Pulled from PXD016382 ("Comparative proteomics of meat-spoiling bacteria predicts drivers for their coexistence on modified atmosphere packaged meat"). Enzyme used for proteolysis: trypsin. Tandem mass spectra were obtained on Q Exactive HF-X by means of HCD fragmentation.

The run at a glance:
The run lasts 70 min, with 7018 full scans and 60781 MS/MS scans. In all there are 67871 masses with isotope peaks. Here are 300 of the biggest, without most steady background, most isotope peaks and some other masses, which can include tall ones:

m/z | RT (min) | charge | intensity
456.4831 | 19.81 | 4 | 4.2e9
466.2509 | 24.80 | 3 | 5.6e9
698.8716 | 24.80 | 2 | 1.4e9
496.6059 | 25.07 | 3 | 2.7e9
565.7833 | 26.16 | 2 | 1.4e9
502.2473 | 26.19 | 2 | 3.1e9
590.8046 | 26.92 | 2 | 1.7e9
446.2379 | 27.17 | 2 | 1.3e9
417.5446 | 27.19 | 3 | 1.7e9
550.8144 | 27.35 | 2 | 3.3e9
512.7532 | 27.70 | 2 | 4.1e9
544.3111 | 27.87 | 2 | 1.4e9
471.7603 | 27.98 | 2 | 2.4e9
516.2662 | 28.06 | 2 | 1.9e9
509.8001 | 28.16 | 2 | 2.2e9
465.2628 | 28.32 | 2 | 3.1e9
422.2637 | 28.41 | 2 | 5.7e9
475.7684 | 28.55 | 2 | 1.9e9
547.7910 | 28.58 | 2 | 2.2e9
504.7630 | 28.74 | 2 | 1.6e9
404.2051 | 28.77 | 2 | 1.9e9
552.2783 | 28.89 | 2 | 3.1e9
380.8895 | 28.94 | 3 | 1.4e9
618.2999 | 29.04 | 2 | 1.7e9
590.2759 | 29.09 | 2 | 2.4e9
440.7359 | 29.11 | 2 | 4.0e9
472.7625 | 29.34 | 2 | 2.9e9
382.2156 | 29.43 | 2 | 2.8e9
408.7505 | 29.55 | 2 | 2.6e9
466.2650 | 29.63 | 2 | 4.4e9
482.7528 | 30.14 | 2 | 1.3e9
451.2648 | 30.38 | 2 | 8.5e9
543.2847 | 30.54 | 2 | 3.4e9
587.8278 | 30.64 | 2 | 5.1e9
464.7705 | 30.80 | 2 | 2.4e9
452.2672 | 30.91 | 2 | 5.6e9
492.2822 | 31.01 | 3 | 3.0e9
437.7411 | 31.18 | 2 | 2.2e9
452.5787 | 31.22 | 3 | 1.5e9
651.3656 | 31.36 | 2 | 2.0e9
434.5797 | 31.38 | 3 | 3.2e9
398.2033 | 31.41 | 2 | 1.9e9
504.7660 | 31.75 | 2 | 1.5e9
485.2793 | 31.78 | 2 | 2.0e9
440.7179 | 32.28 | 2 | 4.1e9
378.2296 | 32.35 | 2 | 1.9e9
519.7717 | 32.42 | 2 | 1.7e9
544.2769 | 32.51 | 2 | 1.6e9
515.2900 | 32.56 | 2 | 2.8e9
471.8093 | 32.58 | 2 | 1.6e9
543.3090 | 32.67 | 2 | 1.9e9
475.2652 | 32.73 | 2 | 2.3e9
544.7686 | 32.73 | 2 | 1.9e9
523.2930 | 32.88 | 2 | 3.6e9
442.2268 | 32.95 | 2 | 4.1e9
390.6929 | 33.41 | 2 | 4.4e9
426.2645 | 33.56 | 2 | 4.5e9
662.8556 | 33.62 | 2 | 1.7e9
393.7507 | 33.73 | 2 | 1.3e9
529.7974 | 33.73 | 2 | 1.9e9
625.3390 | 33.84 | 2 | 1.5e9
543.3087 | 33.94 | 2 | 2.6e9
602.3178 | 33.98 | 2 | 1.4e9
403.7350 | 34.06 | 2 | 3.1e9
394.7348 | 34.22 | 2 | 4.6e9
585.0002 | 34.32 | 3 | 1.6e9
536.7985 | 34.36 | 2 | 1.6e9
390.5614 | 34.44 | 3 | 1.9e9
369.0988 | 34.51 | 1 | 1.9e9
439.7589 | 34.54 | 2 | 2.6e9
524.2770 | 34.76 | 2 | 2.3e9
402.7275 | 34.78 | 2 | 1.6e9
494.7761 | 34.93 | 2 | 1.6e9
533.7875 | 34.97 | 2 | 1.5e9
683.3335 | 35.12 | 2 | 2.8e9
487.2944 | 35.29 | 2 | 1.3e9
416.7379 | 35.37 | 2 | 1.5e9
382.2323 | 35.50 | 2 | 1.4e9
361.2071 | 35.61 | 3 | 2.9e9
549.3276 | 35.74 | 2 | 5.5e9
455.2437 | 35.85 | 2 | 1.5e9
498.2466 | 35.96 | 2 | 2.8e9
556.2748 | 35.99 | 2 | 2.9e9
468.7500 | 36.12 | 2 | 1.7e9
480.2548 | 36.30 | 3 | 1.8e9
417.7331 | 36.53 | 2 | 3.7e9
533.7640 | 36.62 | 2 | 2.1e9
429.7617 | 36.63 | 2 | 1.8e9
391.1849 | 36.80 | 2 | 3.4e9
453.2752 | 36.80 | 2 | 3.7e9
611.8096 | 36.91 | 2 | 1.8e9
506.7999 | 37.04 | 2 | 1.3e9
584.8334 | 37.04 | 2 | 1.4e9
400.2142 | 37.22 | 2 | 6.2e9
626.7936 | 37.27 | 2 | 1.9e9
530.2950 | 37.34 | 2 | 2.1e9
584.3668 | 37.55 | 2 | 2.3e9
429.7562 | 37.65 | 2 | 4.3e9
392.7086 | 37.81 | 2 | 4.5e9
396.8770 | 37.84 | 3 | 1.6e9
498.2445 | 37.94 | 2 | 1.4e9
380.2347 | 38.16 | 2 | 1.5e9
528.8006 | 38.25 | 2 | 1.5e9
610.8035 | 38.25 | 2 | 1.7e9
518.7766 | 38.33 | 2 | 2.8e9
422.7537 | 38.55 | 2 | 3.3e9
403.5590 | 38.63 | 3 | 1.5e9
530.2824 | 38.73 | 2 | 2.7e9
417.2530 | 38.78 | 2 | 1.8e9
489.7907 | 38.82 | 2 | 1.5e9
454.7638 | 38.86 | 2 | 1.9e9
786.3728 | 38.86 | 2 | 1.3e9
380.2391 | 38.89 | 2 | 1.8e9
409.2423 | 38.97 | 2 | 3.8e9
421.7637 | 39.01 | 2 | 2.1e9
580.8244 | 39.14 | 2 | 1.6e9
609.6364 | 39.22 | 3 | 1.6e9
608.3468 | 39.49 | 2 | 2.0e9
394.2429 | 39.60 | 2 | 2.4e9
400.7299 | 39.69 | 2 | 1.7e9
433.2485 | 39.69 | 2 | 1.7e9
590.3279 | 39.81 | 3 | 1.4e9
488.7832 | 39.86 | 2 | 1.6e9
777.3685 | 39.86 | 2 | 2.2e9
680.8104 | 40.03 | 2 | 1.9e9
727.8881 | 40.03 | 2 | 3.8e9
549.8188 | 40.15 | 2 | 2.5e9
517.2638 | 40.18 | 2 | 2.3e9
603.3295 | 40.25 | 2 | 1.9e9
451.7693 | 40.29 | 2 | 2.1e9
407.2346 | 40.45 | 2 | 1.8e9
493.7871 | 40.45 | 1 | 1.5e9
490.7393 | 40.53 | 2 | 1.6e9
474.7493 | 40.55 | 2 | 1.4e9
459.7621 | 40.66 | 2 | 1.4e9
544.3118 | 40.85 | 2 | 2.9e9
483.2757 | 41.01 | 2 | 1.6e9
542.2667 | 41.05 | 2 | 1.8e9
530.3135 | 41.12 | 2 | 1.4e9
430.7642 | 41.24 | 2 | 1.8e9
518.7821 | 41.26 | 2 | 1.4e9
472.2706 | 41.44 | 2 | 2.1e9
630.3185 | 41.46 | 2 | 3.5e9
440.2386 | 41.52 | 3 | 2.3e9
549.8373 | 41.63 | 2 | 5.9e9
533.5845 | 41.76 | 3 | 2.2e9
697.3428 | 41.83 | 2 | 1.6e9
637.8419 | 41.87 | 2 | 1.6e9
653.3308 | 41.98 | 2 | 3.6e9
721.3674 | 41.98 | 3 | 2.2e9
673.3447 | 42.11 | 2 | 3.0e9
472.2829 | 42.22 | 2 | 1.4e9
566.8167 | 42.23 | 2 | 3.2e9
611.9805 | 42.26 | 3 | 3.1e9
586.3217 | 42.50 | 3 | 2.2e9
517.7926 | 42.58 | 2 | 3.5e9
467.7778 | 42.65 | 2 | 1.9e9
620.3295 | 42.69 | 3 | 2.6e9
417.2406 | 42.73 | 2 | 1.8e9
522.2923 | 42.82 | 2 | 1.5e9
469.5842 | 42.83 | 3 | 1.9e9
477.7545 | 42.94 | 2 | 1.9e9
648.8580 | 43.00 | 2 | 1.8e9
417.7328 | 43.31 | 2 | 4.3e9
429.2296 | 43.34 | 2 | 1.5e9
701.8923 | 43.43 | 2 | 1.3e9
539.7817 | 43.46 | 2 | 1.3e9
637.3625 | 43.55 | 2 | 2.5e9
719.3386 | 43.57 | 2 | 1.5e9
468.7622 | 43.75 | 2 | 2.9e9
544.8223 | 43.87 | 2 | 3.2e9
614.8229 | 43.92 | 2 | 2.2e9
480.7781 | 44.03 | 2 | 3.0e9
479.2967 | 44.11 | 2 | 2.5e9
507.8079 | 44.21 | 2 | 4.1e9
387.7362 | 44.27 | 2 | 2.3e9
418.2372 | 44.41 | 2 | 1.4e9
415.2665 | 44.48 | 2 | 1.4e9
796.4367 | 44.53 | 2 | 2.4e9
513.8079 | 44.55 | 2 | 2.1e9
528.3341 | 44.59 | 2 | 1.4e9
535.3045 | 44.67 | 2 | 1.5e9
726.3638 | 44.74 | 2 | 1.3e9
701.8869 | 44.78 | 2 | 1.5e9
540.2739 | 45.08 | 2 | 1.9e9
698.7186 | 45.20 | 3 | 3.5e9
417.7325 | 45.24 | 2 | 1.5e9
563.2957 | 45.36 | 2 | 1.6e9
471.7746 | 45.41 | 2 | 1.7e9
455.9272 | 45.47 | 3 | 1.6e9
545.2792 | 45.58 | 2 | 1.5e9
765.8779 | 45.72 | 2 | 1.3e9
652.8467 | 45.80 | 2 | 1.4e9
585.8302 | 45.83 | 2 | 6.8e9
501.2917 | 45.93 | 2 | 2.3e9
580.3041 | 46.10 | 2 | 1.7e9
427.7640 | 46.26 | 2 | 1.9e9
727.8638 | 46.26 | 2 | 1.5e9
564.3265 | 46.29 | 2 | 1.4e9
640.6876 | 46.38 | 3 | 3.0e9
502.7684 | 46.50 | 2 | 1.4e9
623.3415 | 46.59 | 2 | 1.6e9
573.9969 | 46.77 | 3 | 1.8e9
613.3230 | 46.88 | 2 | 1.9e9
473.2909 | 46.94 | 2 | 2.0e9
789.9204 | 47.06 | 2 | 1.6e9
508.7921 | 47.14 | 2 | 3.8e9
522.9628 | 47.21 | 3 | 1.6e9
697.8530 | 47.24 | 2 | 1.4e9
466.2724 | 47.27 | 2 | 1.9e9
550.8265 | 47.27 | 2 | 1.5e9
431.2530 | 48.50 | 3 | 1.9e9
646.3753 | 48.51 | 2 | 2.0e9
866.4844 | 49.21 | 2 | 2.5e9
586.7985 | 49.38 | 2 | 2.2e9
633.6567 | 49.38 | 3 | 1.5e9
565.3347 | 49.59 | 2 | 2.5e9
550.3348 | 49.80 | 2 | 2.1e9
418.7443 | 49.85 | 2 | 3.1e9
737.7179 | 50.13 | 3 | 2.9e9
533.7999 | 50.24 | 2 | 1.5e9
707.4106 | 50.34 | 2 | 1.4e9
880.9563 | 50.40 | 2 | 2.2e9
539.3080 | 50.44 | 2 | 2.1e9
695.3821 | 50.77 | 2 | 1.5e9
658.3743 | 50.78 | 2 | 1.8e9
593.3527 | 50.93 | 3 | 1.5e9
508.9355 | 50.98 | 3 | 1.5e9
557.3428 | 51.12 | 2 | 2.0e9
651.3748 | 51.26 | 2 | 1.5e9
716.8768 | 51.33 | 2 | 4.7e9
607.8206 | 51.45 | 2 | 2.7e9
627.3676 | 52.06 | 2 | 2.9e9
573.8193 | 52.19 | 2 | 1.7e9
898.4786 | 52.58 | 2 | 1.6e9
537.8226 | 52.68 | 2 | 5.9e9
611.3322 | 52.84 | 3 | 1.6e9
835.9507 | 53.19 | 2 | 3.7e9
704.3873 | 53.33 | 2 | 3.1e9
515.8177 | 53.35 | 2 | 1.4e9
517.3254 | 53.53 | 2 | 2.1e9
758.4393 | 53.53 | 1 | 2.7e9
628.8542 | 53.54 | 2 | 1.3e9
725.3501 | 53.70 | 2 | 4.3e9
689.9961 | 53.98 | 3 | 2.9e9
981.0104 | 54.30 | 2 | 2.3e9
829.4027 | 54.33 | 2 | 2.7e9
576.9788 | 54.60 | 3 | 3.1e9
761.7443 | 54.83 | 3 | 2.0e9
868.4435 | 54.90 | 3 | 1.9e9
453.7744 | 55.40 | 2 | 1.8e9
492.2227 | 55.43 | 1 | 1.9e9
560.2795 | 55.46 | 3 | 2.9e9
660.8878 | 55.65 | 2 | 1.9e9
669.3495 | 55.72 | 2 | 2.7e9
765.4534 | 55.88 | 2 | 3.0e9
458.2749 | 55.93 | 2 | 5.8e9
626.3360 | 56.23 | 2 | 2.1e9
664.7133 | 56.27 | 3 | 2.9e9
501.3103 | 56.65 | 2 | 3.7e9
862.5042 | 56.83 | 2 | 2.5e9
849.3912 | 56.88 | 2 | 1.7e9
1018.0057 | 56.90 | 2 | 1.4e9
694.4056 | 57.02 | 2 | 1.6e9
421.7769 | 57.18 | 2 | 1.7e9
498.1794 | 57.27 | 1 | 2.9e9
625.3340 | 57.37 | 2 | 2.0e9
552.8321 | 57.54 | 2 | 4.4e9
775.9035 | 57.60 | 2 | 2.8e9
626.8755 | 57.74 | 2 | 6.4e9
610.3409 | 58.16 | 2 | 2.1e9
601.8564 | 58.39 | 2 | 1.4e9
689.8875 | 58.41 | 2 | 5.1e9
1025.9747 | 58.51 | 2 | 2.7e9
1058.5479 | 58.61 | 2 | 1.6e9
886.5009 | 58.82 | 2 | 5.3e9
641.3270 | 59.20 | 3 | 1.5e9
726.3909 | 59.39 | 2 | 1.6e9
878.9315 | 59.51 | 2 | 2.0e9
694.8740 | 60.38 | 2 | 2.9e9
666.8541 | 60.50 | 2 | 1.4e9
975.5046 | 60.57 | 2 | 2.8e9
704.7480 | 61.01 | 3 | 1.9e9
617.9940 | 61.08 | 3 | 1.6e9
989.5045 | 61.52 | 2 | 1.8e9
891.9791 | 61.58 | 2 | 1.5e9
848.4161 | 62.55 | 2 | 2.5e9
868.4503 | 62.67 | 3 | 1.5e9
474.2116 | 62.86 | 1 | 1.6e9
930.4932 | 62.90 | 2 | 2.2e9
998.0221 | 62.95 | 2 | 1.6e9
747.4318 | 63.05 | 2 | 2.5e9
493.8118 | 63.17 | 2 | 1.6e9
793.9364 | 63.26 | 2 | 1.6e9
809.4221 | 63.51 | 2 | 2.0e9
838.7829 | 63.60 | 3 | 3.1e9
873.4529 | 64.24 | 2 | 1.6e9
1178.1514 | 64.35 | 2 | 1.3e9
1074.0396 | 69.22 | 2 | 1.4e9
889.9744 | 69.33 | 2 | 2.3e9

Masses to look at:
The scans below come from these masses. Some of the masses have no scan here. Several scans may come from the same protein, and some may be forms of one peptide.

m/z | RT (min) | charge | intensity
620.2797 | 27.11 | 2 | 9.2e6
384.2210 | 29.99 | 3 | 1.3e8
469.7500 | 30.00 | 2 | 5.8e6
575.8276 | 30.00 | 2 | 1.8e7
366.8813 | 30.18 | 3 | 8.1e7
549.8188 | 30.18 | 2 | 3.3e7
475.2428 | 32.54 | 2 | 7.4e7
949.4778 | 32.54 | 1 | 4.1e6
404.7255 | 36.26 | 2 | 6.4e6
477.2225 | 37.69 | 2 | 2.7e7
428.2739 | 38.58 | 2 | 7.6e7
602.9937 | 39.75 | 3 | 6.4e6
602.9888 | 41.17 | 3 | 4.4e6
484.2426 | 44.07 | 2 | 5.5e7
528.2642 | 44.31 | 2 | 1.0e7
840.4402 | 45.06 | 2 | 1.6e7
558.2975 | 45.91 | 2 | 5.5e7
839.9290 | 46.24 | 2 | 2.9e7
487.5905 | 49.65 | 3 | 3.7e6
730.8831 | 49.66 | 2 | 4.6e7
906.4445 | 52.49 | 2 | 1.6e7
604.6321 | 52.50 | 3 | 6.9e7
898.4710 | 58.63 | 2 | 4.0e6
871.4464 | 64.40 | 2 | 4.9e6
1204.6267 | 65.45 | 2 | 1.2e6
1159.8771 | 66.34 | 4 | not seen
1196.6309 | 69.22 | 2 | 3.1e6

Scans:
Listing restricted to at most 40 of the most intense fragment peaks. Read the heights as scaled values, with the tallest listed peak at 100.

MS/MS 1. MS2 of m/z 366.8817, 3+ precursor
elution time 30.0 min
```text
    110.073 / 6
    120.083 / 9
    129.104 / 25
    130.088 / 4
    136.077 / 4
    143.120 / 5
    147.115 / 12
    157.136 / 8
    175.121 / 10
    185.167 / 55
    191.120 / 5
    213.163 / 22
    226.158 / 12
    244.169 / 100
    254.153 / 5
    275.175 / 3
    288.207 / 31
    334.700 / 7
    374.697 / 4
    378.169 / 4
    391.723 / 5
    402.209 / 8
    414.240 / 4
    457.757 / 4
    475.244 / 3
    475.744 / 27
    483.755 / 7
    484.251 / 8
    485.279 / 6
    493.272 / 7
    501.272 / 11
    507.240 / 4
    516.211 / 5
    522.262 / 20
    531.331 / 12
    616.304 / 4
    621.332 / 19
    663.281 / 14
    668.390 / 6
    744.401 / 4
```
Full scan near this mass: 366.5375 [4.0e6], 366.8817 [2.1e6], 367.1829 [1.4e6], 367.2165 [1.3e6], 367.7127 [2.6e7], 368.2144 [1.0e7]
Fragment matches: 129.104 y1-H2O, 130.088 y1-NH3, 147.115 y1, 157.136 a2, 275.175 y2, 457.757 y8^2, 484.251 y4-NH3, 493.272 y9^2, 501.272 y4, 616.304 y5, 744.401 y6
Assignment: LAGIKDPEQK (90%)
Protein: GMP synthase [glutamine-hydrolyzing] (guaA, A0AB35FZ54)

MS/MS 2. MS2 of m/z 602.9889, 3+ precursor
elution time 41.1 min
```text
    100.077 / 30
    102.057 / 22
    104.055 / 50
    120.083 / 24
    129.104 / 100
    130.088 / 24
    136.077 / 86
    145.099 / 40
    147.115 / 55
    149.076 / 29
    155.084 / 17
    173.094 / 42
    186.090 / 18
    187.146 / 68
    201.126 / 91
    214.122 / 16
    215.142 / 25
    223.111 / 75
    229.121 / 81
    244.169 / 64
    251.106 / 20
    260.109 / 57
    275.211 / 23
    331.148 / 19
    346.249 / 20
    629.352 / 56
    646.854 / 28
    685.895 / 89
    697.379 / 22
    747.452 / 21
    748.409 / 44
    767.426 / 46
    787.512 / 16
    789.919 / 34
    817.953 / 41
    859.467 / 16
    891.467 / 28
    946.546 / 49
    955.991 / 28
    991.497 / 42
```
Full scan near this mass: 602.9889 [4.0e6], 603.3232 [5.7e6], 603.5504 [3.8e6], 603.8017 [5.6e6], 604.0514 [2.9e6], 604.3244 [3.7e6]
Fragment matches: 102.057 imm(E), 120.083 imm(F), 129.104 y1-H2O, 130.088 y1-NH3, 147.115 y1, 201.126 a2, 229.121 b2, 275.211 y2, 646.854 y12^2, 697.379 y13^2, 787.512 y7, 789.919 y15^2
Assignment: VEANTGN[Deamidated]GEFGQTILKK (80%)
Protein: GMP synthase [glutamine-hydrolyzing] (guaA, A0AB35FZ54), if the peptide is right

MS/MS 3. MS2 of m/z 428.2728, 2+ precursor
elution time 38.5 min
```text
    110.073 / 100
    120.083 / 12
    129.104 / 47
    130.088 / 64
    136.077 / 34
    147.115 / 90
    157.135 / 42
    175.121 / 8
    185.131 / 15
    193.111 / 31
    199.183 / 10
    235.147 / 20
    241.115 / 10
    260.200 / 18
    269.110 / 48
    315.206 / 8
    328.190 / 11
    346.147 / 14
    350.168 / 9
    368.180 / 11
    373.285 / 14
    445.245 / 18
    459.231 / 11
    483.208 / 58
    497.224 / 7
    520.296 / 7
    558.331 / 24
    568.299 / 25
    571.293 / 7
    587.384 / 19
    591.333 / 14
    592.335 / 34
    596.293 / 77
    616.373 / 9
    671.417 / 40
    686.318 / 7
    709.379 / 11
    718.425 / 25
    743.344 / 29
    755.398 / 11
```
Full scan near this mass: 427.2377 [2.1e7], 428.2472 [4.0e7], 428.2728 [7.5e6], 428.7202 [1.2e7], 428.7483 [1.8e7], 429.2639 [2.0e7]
Fragment matches: 129.104 y1-H2O, 130.088 y1-NH3, 147.115 y1, 157.135 a2, 185.131 b2, 445.245 y5, 558.331 y6, 671.417 y7
Assignment: AIILSGGPK (99%)
Protein: GMP synthase [glutamine-hydrolyzing] (guaA, A0AB35FZ54)
Another precursor seems to contribute: HMVDLIK [z=2] - 260.200 y2, 269.110 b2, 368.180 b3, 373.285 y3, 483.208 b4, 587.384 y5, 596.293 b5, 709.379 b6, 718.425 y6

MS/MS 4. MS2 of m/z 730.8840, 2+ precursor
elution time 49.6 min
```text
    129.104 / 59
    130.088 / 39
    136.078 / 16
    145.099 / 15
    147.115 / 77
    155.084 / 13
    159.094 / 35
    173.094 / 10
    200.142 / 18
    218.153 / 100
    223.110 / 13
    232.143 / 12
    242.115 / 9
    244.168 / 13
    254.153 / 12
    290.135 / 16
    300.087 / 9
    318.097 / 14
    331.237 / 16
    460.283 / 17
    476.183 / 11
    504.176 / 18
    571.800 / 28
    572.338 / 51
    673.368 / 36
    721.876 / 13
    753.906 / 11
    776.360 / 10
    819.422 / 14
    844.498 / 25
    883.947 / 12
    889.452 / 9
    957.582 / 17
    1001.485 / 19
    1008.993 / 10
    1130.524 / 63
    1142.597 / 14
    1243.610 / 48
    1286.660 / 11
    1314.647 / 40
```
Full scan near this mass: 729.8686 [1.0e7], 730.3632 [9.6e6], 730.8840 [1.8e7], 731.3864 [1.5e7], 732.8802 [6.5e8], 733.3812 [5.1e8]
Fragment matches: 129.104 y1-H2O, 130.088 y1-NH3, 147.115 y1, 159.094 imm(W), 200.142 y2-H2O, 218.153 y2, 300.087 b3-H2O, 318.097 b3, 331.237 y3, 460.283 y4, 476.183 a4, 504.176 b4, 572.338 y9^2, 673.368 y11^2, 721.876 p-H2O^2, 844.498 y7, 957.582 y8, 1001.485 b8, 1130.524 b9, 1243.610 b10, 1286.660 a11, 1314.647 b11
Assignment: DSDWILRDEIAK (99%)
Protein: GMP synthase [glutamine-hydrolyzing] (guaA, A0AB35FZ54)

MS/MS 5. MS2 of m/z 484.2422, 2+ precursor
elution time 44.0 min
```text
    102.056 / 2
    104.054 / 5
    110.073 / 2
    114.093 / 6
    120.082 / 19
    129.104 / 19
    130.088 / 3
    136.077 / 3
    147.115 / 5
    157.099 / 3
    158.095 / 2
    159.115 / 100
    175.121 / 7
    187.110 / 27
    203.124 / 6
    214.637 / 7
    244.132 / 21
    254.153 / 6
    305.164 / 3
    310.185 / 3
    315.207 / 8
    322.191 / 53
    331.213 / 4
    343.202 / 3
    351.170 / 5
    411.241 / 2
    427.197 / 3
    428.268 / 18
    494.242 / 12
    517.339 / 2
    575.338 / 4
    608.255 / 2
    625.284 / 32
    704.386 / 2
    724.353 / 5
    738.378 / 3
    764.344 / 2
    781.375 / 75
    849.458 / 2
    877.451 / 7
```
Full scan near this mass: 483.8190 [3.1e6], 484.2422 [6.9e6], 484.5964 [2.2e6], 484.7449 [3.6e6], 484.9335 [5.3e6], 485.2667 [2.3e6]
Fragment matches: 104.054 imm(M), 120.082 imm(F), 129.104 int VG-CO, 157.099 int VG, 158.095 y1-NH3, 159.115 a2, 175.121 y1, 187.110 b2, 244.132 b3, 305.164 y2-NH3, 315.207 a4, 322.191 y2, 343.202 b4, 494.242 y4, 608.255 y5-NH3, 625.284 y5, 724.353 y6, 764.344 y7-NH3, 781.375 y7
Assignment: SVGVMGDFR (99%)
Protein: GMP synthase [glutamine-hydrolyzing] (guaA, A0AB35FZ54)
Another precursor seems to contribute: IDRYVTEFPGVR [z=3] - 331.213 y3, 428.268 y4, 575.338 y5, 877.451 b7

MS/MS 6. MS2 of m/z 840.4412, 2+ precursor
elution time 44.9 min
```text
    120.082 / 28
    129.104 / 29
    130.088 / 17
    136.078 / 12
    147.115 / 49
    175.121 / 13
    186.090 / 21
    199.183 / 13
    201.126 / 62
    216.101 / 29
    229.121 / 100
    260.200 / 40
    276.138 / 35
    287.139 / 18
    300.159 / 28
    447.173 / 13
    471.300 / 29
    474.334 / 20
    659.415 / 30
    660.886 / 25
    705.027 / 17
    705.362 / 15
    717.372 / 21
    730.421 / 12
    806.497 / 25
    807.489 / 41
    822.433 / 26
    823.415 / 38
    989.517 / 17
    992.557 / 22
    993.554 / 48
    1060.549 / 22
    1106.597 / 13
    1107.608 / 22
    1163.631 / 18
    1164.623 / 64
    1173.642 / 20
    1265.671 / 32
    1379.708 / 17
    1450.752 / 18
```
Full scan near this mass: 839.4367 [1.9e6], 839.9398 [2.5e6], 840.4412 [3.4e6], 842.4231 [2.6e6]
Fragment matches: 120.082 imm(F), 129.104 y1-H2O, 130.088 y1-NH3, 147.115 y1, 201.126 a2, 229.121 b2, 260.200 y2, 287.139 int ANT, 300.159 b3, 474.334 y4, 659.415 y6, 992.557 y9, 993.554 y9+i, 1106.597 y10, 1107.608 y10+i
Assignment: VEANTGNGEFGQTILK at M+2 (75%); alternatively VEANTGN[Deamidated]GEFGQTILK at M+1 (15%); alternatively VEAN[Deamidated]TGNGEFGQTILK at M+1 (10%)
Protein: GMP synthase [glutamine-hydrolyzing] (guaA, A0AB35FZ54)

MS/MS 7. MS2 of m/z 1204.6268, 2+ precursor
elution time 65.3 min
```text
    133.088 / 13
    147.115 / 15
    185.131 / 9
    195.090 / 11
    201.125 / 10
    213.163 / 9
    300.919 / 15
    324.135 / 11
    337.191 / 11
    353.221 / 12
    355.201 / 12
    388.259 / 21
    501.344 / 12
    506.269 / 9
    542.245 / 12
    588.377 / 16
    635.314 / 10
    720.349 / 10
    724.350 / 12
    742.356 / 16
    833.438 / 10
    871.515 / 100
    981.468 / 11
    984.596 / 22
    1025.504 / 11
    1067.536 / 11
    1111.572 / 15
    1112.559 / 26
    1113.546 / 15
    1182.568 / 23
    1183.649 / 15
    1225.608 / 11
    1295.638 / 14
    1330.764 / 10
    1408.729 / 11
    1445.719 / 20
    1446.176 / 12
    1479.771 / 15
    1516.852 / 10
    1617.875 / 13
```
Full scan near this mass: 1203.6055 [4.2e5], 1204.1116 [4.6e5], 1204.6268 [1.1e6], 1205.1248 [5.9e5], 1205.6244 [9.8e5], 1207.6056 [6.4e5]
Fragment matches: 147.115 y1, 185.131 b2, 201.125 int SL, 355.201 b4-H2O, 388.259 y3, 501.344 y4, 588.377 y5, 871.515 y7, 984.596 y8, 1112.559 y20^2, 1330.764 y11, 1617.875 y14
Assignment: AITSVDGM[Oxidation]TADFAQLPWSLLQK (90%)
Protein: GMP synthase [glutamine-hydrolyzing] (guaA, A0AB35FZ54)

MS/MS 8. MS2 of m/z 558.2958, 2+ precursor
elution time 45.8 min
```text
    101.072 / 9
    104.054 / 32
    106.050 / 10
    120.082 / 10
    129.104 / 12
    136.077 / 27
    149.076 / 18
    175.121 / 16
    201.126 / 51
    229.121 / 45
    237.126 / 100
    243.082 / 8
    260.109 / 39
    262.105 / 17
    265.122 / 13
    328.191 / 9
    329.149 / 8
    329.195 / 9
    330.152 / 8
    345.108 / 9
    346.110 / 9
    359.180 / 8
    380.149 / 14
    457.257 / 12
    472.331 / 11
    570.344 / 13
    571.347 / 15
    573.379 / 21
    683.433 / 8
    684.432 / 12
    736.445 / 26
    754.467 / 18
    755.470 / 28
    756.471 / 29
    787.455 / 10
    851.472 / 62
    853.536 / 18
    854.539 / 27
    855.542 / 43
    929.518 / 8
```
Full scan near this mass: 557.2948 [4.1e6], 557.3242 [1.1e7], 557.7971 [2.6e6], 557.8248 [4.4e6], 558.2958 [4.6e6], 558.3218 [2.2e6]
Fragment matches: 136.077 imm(Y), 175.121 y1, 237.126 a2, 265.122 b2, 380.149 b3, 472.331 y4, 573.379 y5, 736.445 y6, 851.472 y7
Assignment: TYDYTIAIR (99%)
Protein: GMP synthase [glutamine-hydrolyzing] (guaA, A0AB35FZ54)
Another precursor seems to contribute: MQVAIIGAGPR [z=2] - 260.109 b2, 329.195 y3, 359.180 b3, 457.257 y5, 570.344 y6, 683.433 y7, 754.467 y8, 853.536 y9

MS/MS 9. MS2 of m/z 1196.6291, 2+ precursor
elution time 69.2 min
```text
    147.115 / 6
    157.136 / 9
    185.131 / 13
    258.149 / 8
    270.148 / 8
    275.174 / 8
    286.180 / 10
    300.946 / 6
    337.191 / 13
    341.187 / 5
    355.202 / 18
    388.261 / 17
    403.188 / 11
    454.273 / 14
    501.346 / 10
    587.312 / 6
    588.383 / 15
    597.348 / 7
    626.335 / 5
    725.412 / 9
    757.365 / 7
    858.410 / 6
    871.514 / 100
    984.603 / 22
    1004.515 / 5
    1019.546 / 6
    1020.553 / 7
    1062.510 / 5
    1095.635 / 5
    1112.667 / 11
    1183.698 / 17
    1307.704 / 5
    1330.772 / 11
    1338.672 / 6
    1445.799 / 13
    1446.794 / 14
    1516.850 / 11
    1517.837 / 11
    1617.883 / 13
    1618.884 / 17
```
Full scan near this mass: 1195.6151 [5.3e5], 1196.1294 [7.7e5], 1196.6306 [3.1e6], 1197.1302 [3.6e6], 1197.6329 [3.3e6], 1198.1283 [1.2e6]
Relative to scan 7, the neutral mass is about 16.00 Da lighter. Recurring here: that scan's y1, y3, y4, y5, y7, y8, y11 and y14.
Fragment matches: 147.115 y1, 157.136 a2, 185.131 b2, 258.149 y2-NH3, 275.174 y2, 286.180 b3, 355.202 b4-H2O, 388.261 y3, 403.188 int TSVD, 454.273 b5-H2O, 501.346 y4, 587.312 b6, 588.383 y5, 597.348 int PWSLL, 725.412 int PWSLLQ, 757.365 b8-H2O, 858.410 b9-H2O, 871.514 y7, 984.603 y8, 1095.635 y9-NH3, 1112.667 y9, 1183.698 y10, 1330.772 y11, 1445.799 y12, 1446.794 y12+i, 1516.850 y13, 1617.883 y14, 1618.884 y14+i
Assignment: AITSVDGMTADFAQLPWSLLQK (99%)
Protein: GMP synthase [glutamine-hydrolyzing] (guaA, A0AB35FZ54)

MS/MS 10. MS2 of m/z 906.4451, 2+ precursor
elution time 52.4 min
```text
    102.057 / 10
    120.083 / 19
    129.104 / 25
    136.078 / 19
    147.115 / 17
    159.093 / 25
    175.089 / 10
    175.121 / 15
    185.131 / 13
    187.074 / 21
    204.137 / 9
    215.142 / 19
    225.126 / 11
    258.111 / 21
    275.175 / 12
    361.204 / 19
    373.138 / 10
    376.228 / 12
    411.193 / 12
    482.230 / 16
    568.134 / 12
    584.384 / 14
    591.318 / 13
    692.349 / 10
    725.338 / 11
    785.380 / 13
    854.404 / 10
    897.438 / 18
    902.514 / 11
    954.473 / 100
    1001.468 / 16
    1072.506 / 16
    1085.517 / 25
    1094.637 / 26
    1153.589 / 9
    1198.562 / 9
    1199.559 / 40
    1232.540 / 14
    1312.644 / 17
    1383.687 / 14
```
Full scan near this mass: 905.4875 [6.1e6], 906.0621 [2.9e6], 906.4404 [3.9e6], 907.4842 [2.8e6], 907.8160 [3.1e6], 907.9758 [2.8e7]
Fragment matches: 102.057 a1, 159.093 imm(W), 175.121 y1, 185.131 int AL, 187.074 int GE, 215.142 a2, 225.126 b2-H2O, 258.111 int GEA, 361.204 y2, 411.193 b4-H2O, 482.230 b5-H2O, 591.318 y4, 692.349 y11^2, 785.380 y13^2, 897.438 p-H2O^2, 954.473 y7, 1085.517 y8, 1199.559 y9, 1312.644 y10, 1383.687 y11
Assignment: ELGEALNMPHEMVWR (99%)
Protein: GMP synthase [glutamine-hydrolyzing] (guaA, A0AB35FZ54)

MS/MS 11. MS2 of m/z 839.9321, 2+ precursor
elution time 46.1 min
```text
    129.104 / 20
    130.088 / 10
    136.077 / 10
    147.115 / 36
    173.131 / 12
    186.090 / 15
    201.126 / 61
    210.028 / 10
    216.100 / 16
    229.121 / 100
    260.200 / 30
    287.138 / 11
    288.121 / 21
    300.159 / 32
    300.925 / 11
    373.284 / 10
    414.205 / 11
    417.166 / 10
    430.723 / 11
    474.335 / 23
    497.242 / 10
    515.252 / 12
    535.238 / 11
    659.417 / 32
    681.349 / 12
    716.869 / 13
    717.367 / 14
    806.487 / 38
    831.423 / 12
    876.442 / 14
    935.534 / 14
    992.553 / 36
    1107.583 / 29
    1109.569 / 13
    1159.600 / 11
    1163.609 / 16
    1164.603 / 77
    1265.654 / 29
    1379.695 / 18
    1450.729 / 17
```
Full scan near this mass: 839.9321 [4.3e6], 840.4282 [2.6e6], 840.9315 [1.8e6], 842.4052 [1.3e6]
Fragment matches: 129.104 y1-H2O, 130.088 y1-NH3, 147.115 y1, 186.090 int AN, 201.126 a2, 216.100 int NT, 229.121 b2, 260.200 y2, 287.138 int ANT, 300.159 b3, 373.284 y3, 414.205 b4, 474.335 y4, 497.242 b5-H2O, 515.252 b5, 659.417 y6, 681.349 y13-H2O^2, 716.869 y14-H2O^2, 717.367 y14-H2O^2+i, 806.487 y7, 935.534 y8, 992.553 y9, 1107.583 y10, 1164.603 y11, 1265.654 y12, 1379.695 y13, 1450.729 y14
Assignment: VEANTGN[Deamidated]GEFGQTILK (99%)
Protein: GMP synthase [glutamine-hydrolyzing] (guaA, A0AB35FZ54)

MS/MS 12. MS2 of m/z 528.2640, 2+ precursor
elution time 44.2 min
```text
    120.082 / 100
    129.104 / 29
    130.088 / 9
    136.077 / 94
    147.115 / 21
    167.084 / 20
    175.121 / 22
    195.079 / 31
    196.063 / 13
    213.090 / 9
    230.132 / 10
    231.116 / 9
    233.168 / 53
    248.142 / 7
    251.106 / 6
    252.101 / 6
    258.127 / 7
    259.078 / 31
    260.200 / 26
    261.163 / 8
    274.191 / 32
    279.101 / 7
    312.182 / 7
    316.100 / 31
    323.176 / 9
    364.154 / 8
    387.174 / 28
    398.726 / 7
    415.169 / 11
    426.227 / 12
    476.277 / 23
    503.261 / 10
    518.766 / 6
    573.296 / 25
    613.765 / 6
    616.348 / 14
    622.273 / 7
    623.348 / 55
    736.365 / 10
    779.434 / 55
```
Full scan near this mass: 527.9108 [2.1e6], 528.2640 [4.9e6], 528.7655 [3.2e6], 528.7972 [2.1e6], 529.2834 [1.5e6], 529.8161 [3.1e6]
Fragment matches: 120.082 imm(F), 129.104 y1-H2O, 130.088 y1-NH3, 147.115 y1, 213.090 b2-CH4SO, 230.132 y4-NH3^2, 259.078 b2-H2O, 260.200 y2, 316.100 b3-H2O, 364.154 int FSE, 415.169 b4-H2O, 476.277 y4, 623.348 y5, 779.434 y7
Assignment: EM[Oxidation]GVFSELK (99%)
Protein: GMP synthase [glutamine-hydrolyzing] (guaA, A0AB35FZ54)

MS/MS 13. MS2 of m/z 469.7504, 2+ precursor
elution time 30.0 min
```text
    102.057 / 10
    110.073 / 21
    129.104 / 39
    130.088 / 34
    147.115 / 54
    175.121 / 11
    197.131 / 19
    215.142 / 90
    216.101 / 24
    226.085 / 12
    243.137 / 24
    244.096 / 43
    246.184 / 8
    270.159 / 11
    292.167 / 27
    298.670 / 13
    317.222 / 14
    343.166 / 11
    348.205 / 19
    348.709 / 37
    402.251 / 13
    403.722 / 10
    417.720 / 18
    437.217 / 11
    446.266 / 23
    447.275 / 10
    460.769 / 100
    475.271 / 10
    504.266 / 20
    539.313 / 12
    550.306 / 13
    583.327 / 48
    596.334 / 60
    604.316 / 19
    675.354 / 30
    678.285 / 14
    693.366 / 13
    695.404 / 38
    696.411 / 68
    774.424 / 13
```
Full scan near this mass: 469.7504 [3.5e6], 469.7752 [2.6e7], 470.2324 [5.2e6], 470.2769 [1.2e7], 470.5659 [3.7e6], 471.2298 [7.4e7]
Fragment matches: 102.057 imm(E), 110.073 imm(H), 175.121 y1, 216.101 a2, 226.085 b2-H2O, 244.096 b2, 270.159 y4^2, 298.670 y5^2, 343.166 b3, 348.205 y6^2, 402.251 y3, 403.722 y7-H2O^2, 539.313 y4, 596.334 y5, 695.404 y6
Assignment: NEVGHINR (99%)
Protein: GMP synthase [glutamine-hydrolyzing] (guaA, A0AB35FZ54)

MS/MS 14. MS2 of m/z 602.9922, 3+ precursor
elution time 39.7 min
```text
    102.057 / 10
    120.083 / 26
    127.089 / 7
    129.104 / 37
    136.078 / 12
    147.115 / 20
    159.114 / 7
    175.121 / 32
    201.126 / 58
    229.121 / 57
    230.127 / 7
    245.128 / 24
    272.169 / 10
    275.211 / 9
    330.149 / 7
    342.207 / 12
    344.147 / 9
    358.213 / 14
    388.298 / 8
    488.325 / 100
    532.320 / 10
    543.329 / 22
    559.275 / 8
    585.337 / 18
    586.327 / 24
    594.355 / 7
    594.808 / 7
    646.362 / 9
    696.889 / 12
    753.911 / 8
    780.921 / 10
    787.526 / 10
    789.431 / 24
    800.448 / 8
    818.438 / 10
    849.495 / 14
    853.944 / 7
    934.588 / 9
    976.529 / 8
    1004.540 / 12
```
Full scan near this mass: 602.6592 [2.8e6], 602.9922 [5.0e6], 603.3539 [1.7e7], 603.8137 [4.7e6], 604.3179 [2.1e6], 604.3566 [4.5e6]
Fragment matches: 102.057 imm(E), 120.083 imm(F), 129.104 y1-H2O, 147.115 y1, 201.126 a2, 229.121 b2, 275.211 y2, 388.298 y3, 532.320 y9^2, 646.362 y12^2, 696.889 y13^2, 753.911 y14^2, 780.921 y15-NH3^2, 789.431 y15^2, 853.944 y16^2, 934.588 y8
Assignment: VEANTGNGEFGQTILKK at M+1 (99%)
Protein: GMP synthase [glutamine-hydrolyzing] (guaA, A0AB35FZ54)

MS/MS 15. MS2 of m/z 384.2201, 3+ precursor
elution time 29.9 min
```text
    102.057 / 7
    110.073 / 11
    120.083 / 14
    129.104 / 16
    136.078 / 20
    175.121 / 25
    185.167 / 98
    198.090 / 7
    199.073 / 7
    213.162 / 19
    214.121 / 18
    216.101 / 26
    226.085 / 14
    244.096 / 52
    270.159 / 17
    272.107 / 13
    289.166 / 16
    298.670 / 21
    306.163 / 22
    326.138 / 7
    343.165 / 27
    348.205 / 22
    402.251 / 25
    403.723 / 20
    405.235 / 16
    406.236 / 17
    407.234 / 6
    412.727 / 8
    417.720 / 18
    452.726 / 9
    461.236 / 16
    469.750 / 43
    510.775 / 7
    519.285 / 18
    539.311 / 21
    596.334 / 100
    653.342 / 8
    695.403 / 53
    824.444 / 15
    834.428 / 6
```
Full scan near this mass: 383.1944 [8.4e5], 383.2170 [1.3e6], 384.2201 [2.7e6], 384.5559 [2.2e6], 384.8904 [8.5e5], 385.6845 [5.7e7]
Compared with scan 13, this peptide measures about 212.15 Da heavier. The two peak together, so the shorter may have broken off the longer in the ion source. Shared peaks include that scan's y1, y3, y4, y4^2, y5, y5^2, y6 and y6^2.
Fragment matches: 102.057 imm(E), 110.073 imm(H), 175.121 y1, 185.167 a2, 213.162 b2, 214.121 int VN, 216.101 int NE-CO, 226.085 int NE-H2O, 244.096 int NE, 270.159 y4^2, 289.166 y2, 298.670 y5^2, 343.165 int VNE, 348.205 y6^2, 402.251 y3, 403.723 y7-H2O^2, 412.727 y7^2, 461.236 y8-NH3^2, 469.750 y8^2, 510.775 y9-NH3^2, 519.285 y9^2, 539.311 y4, 596.334 y5, 695.403 y6, 824.444 y7
Assignment: IVNEVGHINR (99%)
Protein: GMP synthase [glutamine-hydrolyzing] (guaA, A0AB35FZ54)

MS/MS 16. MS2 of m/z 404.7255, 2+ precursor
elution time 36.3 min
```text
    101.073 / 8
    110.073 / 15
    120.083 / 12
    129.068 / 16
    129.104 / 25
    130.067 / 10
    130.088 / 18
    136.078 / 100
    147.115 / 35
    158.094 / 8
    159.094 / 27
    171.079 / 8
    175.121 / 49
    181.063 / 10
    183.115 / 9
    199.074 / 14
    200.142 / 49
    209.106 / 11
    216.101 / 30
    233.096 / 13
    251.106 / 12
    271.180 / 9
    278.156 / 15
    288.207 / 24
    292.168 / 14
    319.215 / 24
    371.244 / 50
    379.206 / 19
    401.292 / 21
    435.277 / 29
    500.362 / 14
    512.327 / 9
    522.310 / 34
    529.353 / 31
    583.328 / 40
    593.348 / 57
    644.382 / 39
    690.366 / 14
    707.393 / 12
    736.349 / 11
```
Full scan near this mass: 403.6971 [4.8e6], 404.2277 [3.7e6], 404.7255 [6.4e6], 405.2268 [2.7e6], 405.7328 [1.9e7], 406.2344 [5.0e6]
Fragment matches: 120.083 imm(F), 158.094 y1-NH3, 175.121 y1, 199.074 b2-NH3, 216.101 b2, 271.180 y2-NH3, 288.207 y2, 435.277 y3, 522.310 y4, 593.348 y5, 690.366 y6-NH3, 707.393 y6
Assignment: TNASFLR (99%)
Protein: Orotidine 5'-phosphate decarboxylase (pyrF, A0ABS7V3U5)

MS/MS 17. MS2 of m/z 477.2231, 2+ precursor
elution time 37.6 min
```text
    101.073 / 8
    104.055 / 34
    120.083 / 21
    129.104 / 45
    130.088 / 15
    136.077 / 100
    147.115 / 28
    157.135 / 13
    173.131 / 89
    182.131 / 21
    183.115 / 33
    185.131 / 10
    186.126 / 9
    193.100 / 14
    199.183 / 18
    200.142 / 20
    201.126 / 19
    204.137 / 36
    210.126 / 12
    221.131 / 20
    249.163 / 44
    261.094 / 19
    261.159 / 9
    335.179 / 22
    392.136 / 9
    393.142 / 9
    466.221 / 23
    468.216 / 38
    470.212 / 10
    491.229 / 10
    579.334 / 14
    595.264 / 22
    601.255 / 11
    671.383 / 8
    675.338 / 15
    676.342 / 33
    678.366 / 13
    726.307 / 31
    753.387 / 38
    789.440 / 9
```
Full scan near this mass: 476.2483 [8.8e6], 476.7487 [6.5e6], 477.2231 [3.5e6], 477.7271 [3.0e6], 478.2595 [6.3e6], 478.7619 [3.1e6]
Fragment matches: 101.073 a1, 104.055 imm(M), 129.104 y1-H2O, 130.088 y1-NH3, 147.115 y1, 186.126 y2-H2O, 200.142 a2, 204.137 y2, 210.126 b2-H2O, 335.179 y3, 392.136 int MEM, 466.221 y4, 468.216 p-H2O^2, 470.212 b4-H2O, 595.264 y5, 601.255 b5-H2O, 726.307 y6
Assignment: QVMEMMGK (99%)
Protein: GMP synthase [glutamine-hydrolyzing] (guaA, A0AB35FZ54)

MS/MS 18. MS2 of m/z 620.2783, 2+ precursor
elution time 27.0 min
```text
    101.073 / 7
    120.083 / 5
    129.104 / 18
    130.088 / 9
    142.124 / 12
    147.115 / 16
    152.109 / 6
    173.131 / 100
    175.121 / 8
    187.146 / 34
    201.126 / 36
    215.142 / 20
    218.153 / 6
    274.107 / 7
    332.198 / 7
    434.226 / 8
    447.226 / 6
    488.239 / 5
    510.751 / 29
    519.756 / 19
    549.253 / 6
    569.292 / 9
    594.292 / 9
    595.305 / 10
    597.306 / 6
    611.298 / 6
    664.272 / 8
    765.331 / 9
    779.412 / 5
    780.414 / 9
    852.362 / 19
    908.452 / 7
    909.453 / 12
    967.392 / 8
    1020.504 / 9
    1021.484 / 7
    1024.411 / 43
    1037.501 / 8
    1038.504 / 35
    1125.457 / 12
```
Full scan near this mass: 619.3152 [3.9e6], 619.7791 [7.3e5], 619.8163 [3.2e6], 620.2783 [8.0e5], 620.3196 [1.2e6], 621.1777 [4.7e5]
Fragment matches: 101.073 imm(Q), 175.121 y1, 187.146 a2, 215.142 b2, 274.107 int TGD, 434.226 y3, 549.253 y4, 664.272 y5, 765.331 y6, 852.362 y7, 967.392 y8, 1024.411 y9, 1125.457 y10
Assignment: LTGDSTDDQMR at M+1 (99%)
Protein: Orotidine 5'-phosphate decarboxylase (pyrF, A0ABS7V3U5)

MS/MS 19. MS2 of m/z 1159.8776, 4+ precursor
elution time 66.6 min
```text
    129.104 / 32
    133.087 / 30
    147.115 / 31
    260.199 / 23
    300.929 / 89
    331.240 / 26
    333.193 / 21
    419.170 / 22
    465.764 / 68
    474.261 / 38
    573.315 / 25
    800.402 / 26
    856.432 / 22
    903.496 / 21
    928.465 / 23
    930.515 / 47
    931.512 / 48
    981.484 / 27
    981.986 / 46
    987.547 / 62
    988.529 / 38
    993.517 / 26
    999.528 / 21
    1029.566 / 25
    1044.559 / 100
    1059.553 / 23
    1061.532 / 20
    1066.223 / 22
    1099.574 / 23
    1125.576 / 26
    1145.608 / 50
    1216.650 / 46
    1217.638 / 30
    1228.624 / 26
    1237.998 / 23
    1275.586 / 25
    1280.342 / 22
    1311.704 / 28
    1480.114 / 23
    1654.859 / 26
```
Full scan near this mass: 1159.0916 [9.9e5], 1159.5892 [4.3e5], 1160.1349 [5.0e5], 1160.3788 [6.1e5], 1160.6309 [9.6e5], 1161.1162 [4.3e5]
Fragment matches: -
Assignment: none found

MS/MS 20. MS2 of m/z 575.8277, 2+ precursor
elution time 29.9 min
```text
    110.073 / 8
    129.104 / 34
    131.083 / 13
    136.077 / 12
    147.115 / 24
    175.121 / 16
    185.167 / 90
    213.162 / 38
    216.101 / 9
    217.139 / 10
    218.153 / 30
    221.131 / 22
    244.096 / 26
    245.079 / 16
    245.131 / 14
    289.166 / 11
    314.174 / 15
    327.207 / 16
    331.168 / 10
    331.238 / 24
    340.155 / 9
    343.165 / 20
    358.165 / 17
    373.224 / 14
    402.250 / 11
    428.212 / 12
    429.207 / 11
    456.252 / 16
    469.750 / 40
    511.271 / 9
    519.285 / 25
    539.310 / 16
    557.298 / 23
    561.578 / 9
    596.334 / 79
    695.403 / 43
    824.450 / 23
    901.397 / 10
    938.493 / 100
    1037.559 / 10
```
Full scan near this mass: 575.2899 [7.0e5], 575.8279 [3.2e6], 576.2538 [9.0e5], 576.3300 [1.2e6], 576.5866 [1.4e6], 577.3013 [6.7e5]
Same neutral mass as scan 15, at another charge and at about the same time. Shared peaks include scan 15's y2, y3, y4, y5, y6, y7, y8^2 and y9^2.
Fragment matches: 110.073 imm(H), 175.121 y1, 185.167 a2, 213.162 b2, 216.101 int NE-CO, 244.096 int NE, 289.166 y2, 327.207 b3, 343.165 int VNE, 402.250 y3, 456.252 b4, 469.750 y8^2, 519.285 y9^2, 539.310 y4, 596.334 y5, 695.403 y6, 824.450 y7, 938.493 y8, 1037.559 y9
Assignment: IVNEVGHINR (99%)
Protein: GMP synthase [glutamine-hydrolyzing] (guaA, A0AB35FZ54)

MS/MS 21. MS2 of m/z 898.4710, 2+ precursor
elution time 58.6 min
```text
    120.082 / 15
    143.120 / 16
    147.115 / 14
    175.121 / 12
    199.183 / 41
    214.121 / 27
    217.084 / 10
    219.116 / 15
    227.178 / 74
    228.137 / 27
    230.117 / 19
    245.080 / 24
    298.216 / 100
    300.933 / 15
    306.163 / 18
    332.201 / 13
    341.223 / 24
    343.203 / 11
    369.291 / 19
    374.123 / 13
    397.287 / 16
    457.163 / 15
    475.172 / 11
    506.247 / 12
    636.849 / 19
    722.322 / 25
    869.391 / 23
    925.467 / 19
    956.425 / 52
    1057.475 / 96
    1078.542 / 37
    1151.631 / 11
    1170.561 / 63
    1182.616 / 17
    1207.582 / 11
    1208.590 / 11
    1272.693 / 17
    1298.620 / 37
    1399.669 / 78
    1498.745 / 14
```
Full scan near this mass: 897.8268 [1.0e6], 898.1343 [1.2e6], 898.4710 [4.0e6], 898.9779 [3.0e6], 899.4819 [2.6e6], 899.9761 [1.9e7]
Fragment matches: 120.082 imm(F), 175.121 y1, 199.183 a2, 217.084 int SE, 227.178 b2, 230.117 int TQ, 298.216 b3, 306.163 y2, 343.203 int TQL, 369.291 a4, 397.287 b4, 506.247 y4, 722.322 y6, 869.391 y7, 956.425 y8, 1057.475 y9, 1170.561 y10, 1272.693 b12-H2O, 1298.620 y11, 1399.669 y12, 1498.745 y13
Assignment: LLAVTQLTSFSEAEMR (90%)
Protein: Orotidine 5'-phosphate decarboxylase (pyrF, A0ABS7V3U5)

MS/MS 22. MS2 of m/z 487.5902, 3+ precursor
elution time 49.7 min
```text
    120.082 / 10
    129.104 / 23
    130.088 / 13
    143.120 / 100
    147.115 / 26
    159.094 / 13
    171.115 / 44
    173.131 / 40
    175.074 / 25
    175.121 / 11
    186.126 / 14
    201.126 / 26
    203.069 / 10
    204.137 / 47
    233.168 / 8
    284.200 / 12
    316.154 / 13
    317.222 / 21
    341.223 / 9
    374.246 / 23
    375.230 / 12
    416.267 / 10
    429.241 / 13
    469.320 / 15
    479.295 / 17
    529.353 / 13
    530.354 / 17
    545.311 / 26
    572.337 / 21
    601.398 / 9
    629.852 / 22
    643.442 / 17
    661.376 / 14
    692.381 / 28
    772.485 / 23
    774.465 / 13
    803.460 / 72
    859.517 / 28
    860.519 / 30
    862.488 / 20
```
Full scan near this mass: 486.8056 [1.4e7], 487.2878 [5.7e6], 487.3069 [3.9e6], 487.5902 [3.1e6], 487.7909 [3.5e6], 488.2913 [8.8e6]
Fragment matches: 129.104 y1-H2O, 130.088 y1-NH3, 147.115 y1, 159.094 imm(W), 175.074 a2, 201.126 y2-NH3, 203.069 b2, 479.295 y8^2, 572.337 y9^2, 629.852 y10^2
Assignment: DSDWILRDEIAK (90%)
Protein: GMP synthase [glutamine-hydrolyzing] (guaA, A0AB35FZ54)

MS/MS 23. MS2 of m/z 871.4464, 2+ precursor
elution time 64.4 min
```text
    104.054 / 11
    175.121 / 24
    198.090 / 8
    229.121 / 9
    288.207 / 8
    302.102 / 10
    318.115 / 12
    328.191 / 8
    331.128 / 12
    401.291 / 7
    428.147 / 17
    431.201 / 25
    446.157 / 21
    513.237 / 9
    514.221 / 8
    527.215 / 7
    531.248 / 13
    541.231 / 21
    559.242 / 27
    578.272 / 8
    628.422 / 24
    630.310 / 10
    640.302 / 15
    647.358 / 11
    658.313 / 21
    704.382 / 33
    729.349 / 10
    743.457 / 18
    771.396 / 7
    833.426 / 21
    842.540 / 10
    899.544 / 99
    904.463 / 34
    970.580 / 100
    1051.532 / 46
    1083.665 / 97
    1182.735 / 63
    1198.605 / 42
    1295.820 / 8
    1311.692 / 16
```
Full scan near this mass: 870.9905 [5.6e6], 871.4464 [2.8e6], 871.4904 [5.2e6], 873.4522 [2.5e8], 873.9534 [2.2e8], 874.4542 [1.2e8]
Fragment matches: 104.054 imm(M), 175.121 y1, 318.115 int GME, 431.201 b4, 647.358 y5, 704.382 y6, 833.426 y7, 904.463 y8, 1051.532 y9, 1198.605 y10, 1311.692 y11
Assignment: IGMELFFAEGPEFVR (99%)
Protein: Orotidine 5'-phosphate decarboxylase (pyrF, A0ABS7V3U5)
Another precursor seems to contribute: GSADDIVIAGVDNLLIR [z=2] - 288.207 y2, 331.128 b4, 401.291 y3, 446.157 b5, 559.242 b6, 628.422 y5, 658.313 b7, 771.396 b8, 899.544 y8, 970.580 y9, 1083.665 y10, 1182.735 y11, 1295.820 y12

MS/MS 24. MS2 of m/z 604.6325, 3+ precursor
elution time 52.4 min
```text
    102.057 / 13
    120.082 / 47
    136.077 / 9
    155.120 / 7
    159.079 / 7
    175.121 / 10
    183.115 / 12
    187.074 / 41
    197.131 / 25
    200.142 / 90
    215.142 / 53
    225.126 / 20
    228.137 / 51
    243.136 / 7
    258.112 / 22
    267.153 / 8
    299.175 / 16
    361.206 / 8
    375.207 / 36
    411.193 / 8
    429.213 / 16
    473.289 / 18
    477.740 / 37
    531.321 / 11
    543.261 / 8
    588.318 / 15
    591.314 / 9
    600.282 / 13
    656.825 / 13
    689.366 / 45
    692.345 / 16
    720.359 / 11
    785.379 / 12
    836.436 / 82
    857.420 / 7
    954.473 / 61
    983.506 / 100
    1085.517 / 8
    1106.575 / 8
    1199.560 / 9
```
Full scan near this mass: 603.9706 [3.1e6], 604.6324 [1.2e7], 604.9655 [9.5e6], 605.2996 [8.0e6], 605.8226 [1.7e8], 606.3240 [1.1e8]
Same neutral mass as scan 10, in a different charge state and at about the same time. The peaks in common include scan 10's y1, y2, y4, y7, y8, y9, y11^2 and y13^2.
Fragment matches: 102.057 a1, 175.121 y1, 215.142 a2, 225.126 b2-H2O, 243.136 b2, 258.112 int GEA, 299.175 int ALN, 361.206 y2, 411.193 b4-H2O, 429.213 y6^2, 477.740 y7^2, 543.261 y8^2, 591.314 y4, 600.282 y9^2, 656.825 y10^2, 692.345 y11^2, 720.359 y5, 785.379 y13^2, 857.420 y6, 954.473 y7, 1085.517 y8, 1199.560 y9
Assignment: ELGEALNMPHEMVWR (99%)
Protein: GMP synthase [glutamine-hydrolyzing] (guaA, A0AB35FZ54)

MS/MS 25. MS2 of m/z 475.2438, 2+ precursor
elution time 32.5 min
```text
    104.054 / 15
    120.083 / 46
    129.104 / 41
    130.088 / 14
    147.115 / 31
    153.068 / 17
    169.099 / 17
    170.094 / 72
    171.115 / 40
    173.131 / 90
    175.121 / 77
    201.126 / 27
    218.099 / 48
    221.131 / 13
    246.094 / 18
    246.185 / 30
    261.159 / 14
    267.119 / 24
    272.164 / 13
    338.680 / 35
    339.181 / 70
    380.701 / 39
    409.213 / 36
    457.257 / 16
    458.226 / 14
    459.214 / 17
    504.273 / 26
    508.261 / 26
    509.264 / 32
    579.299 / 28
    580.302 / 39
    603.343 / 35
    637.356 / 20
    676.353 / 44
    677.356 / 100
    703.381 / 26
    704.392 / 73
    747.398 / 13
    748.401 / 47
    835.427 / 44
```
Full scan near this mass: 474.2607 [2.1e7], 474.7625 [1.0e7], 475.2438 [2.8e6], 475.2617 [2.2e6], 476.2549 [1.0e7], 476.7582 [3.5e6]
Fragment matches: 104.054 imm(M), 129.104 y1-H2O, 130.088 y1-NH3, 147.115 y1, 218.099 a2, 246.094 b2, 246.185 y2, 409.213 y7-H2O^2, 459.214 int TVEE, 504.273 y4, 603.343 y5, 704.392 y6, 835.427 y7
Assignment: NMTVEEVK (99%)
Protein: GMP synthase [glutamine-hydrolyzing] (guaA, A0AB35FZ54)

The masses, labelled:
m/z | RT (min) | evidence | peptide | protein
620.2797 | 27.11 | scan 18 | LTGDSTDDQMR at M+1 | pyrF
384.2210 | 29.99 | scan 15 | IVNEVGHINR | guaA
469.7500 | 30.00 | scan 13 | NEVGHINR | guaA
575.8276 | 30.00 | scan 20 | IVNEVGHINR | guaA
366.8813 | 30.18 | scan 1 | LAGIKDPEQK | guaA
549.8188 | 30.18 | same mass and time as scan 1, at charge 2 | LAGIKDPEQK | guaA
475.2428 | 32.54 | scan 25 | NMTVEEVK | guaA
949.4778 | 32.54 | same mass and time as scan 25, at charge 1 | NMTVEEVK | guaA
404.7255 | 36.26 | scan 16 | TNASFLR | pyrF
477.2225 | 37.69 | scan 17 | QVMEMMGK | guaA
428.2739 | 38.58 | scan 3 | AIILSGGPK | guaA
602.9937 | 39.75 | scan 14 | VEANTGNGEFGQTILKK at M+1 | guaA
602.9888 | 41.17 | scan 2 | VEANTGN[Deamidated]GEFGQTILKK (uncertain) | guaA, if the peptide is right
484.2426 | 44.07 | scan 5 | SVGVMGDFR | guaA
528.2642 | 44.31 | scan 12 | EM[Oxidation]GVFSELK | guaA
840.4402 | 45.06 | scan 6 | VEANTGNGEFGQTILK at M+2 (uncertain) | guaA
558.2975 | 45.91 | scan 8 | TYDYTIAIR | guaA
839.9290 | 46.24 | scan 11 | VEANTGN[Deamidated]GEFGQTILK | guaA
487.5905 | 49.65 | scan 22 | DSDWILRDEIAK | guaA
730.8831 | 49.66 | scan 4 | DSDWILRDEIAK | guaA
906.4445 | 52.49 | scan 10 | ELGEALNMPHEMVWR | guaA
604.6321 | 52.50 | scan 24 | ELGEALNMPHEMVWR | guaA
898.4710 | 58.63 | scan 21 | LLAVTQLTSFSEAEMR | pyrF
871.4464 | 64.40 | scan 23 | IGMELFFAEGPEFVR | pyrF
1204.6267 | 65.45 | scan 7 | AITSVDGM[Oxidation]TADFAQLPWSLLQK | guaA
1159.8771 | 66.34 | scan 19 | no label | -
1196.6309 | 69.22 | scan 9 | AITSVDGMTADFAQLPWSLLQK | guaA

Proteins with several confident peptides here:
- Scans 1, 3, 4, 5, 6, 7, 8, 9, 10, 11, 12, 13, 14, 15, 17, 20, 22, 24 and 25: 14 peptides of GMP synthase [glutamine-hydrolyzing] (guaA, A0AB35FZ54). These scans cover residues 29-37, 40-47, 53-61, 100-116, 266-273, 292-301, 377-391, 417-428, 447-486 and 491-500 of its 516 residues. Scan 2 may belong here too.
- Scans 16, 18, 21 and 23: 4 peptides of Orotidine 5'-phosphate decarboxylase (pyrF, A0ABS7V3U5). These scans cover residues 35-49, 110-125, 167-173 and 180-190 of its 230 residues.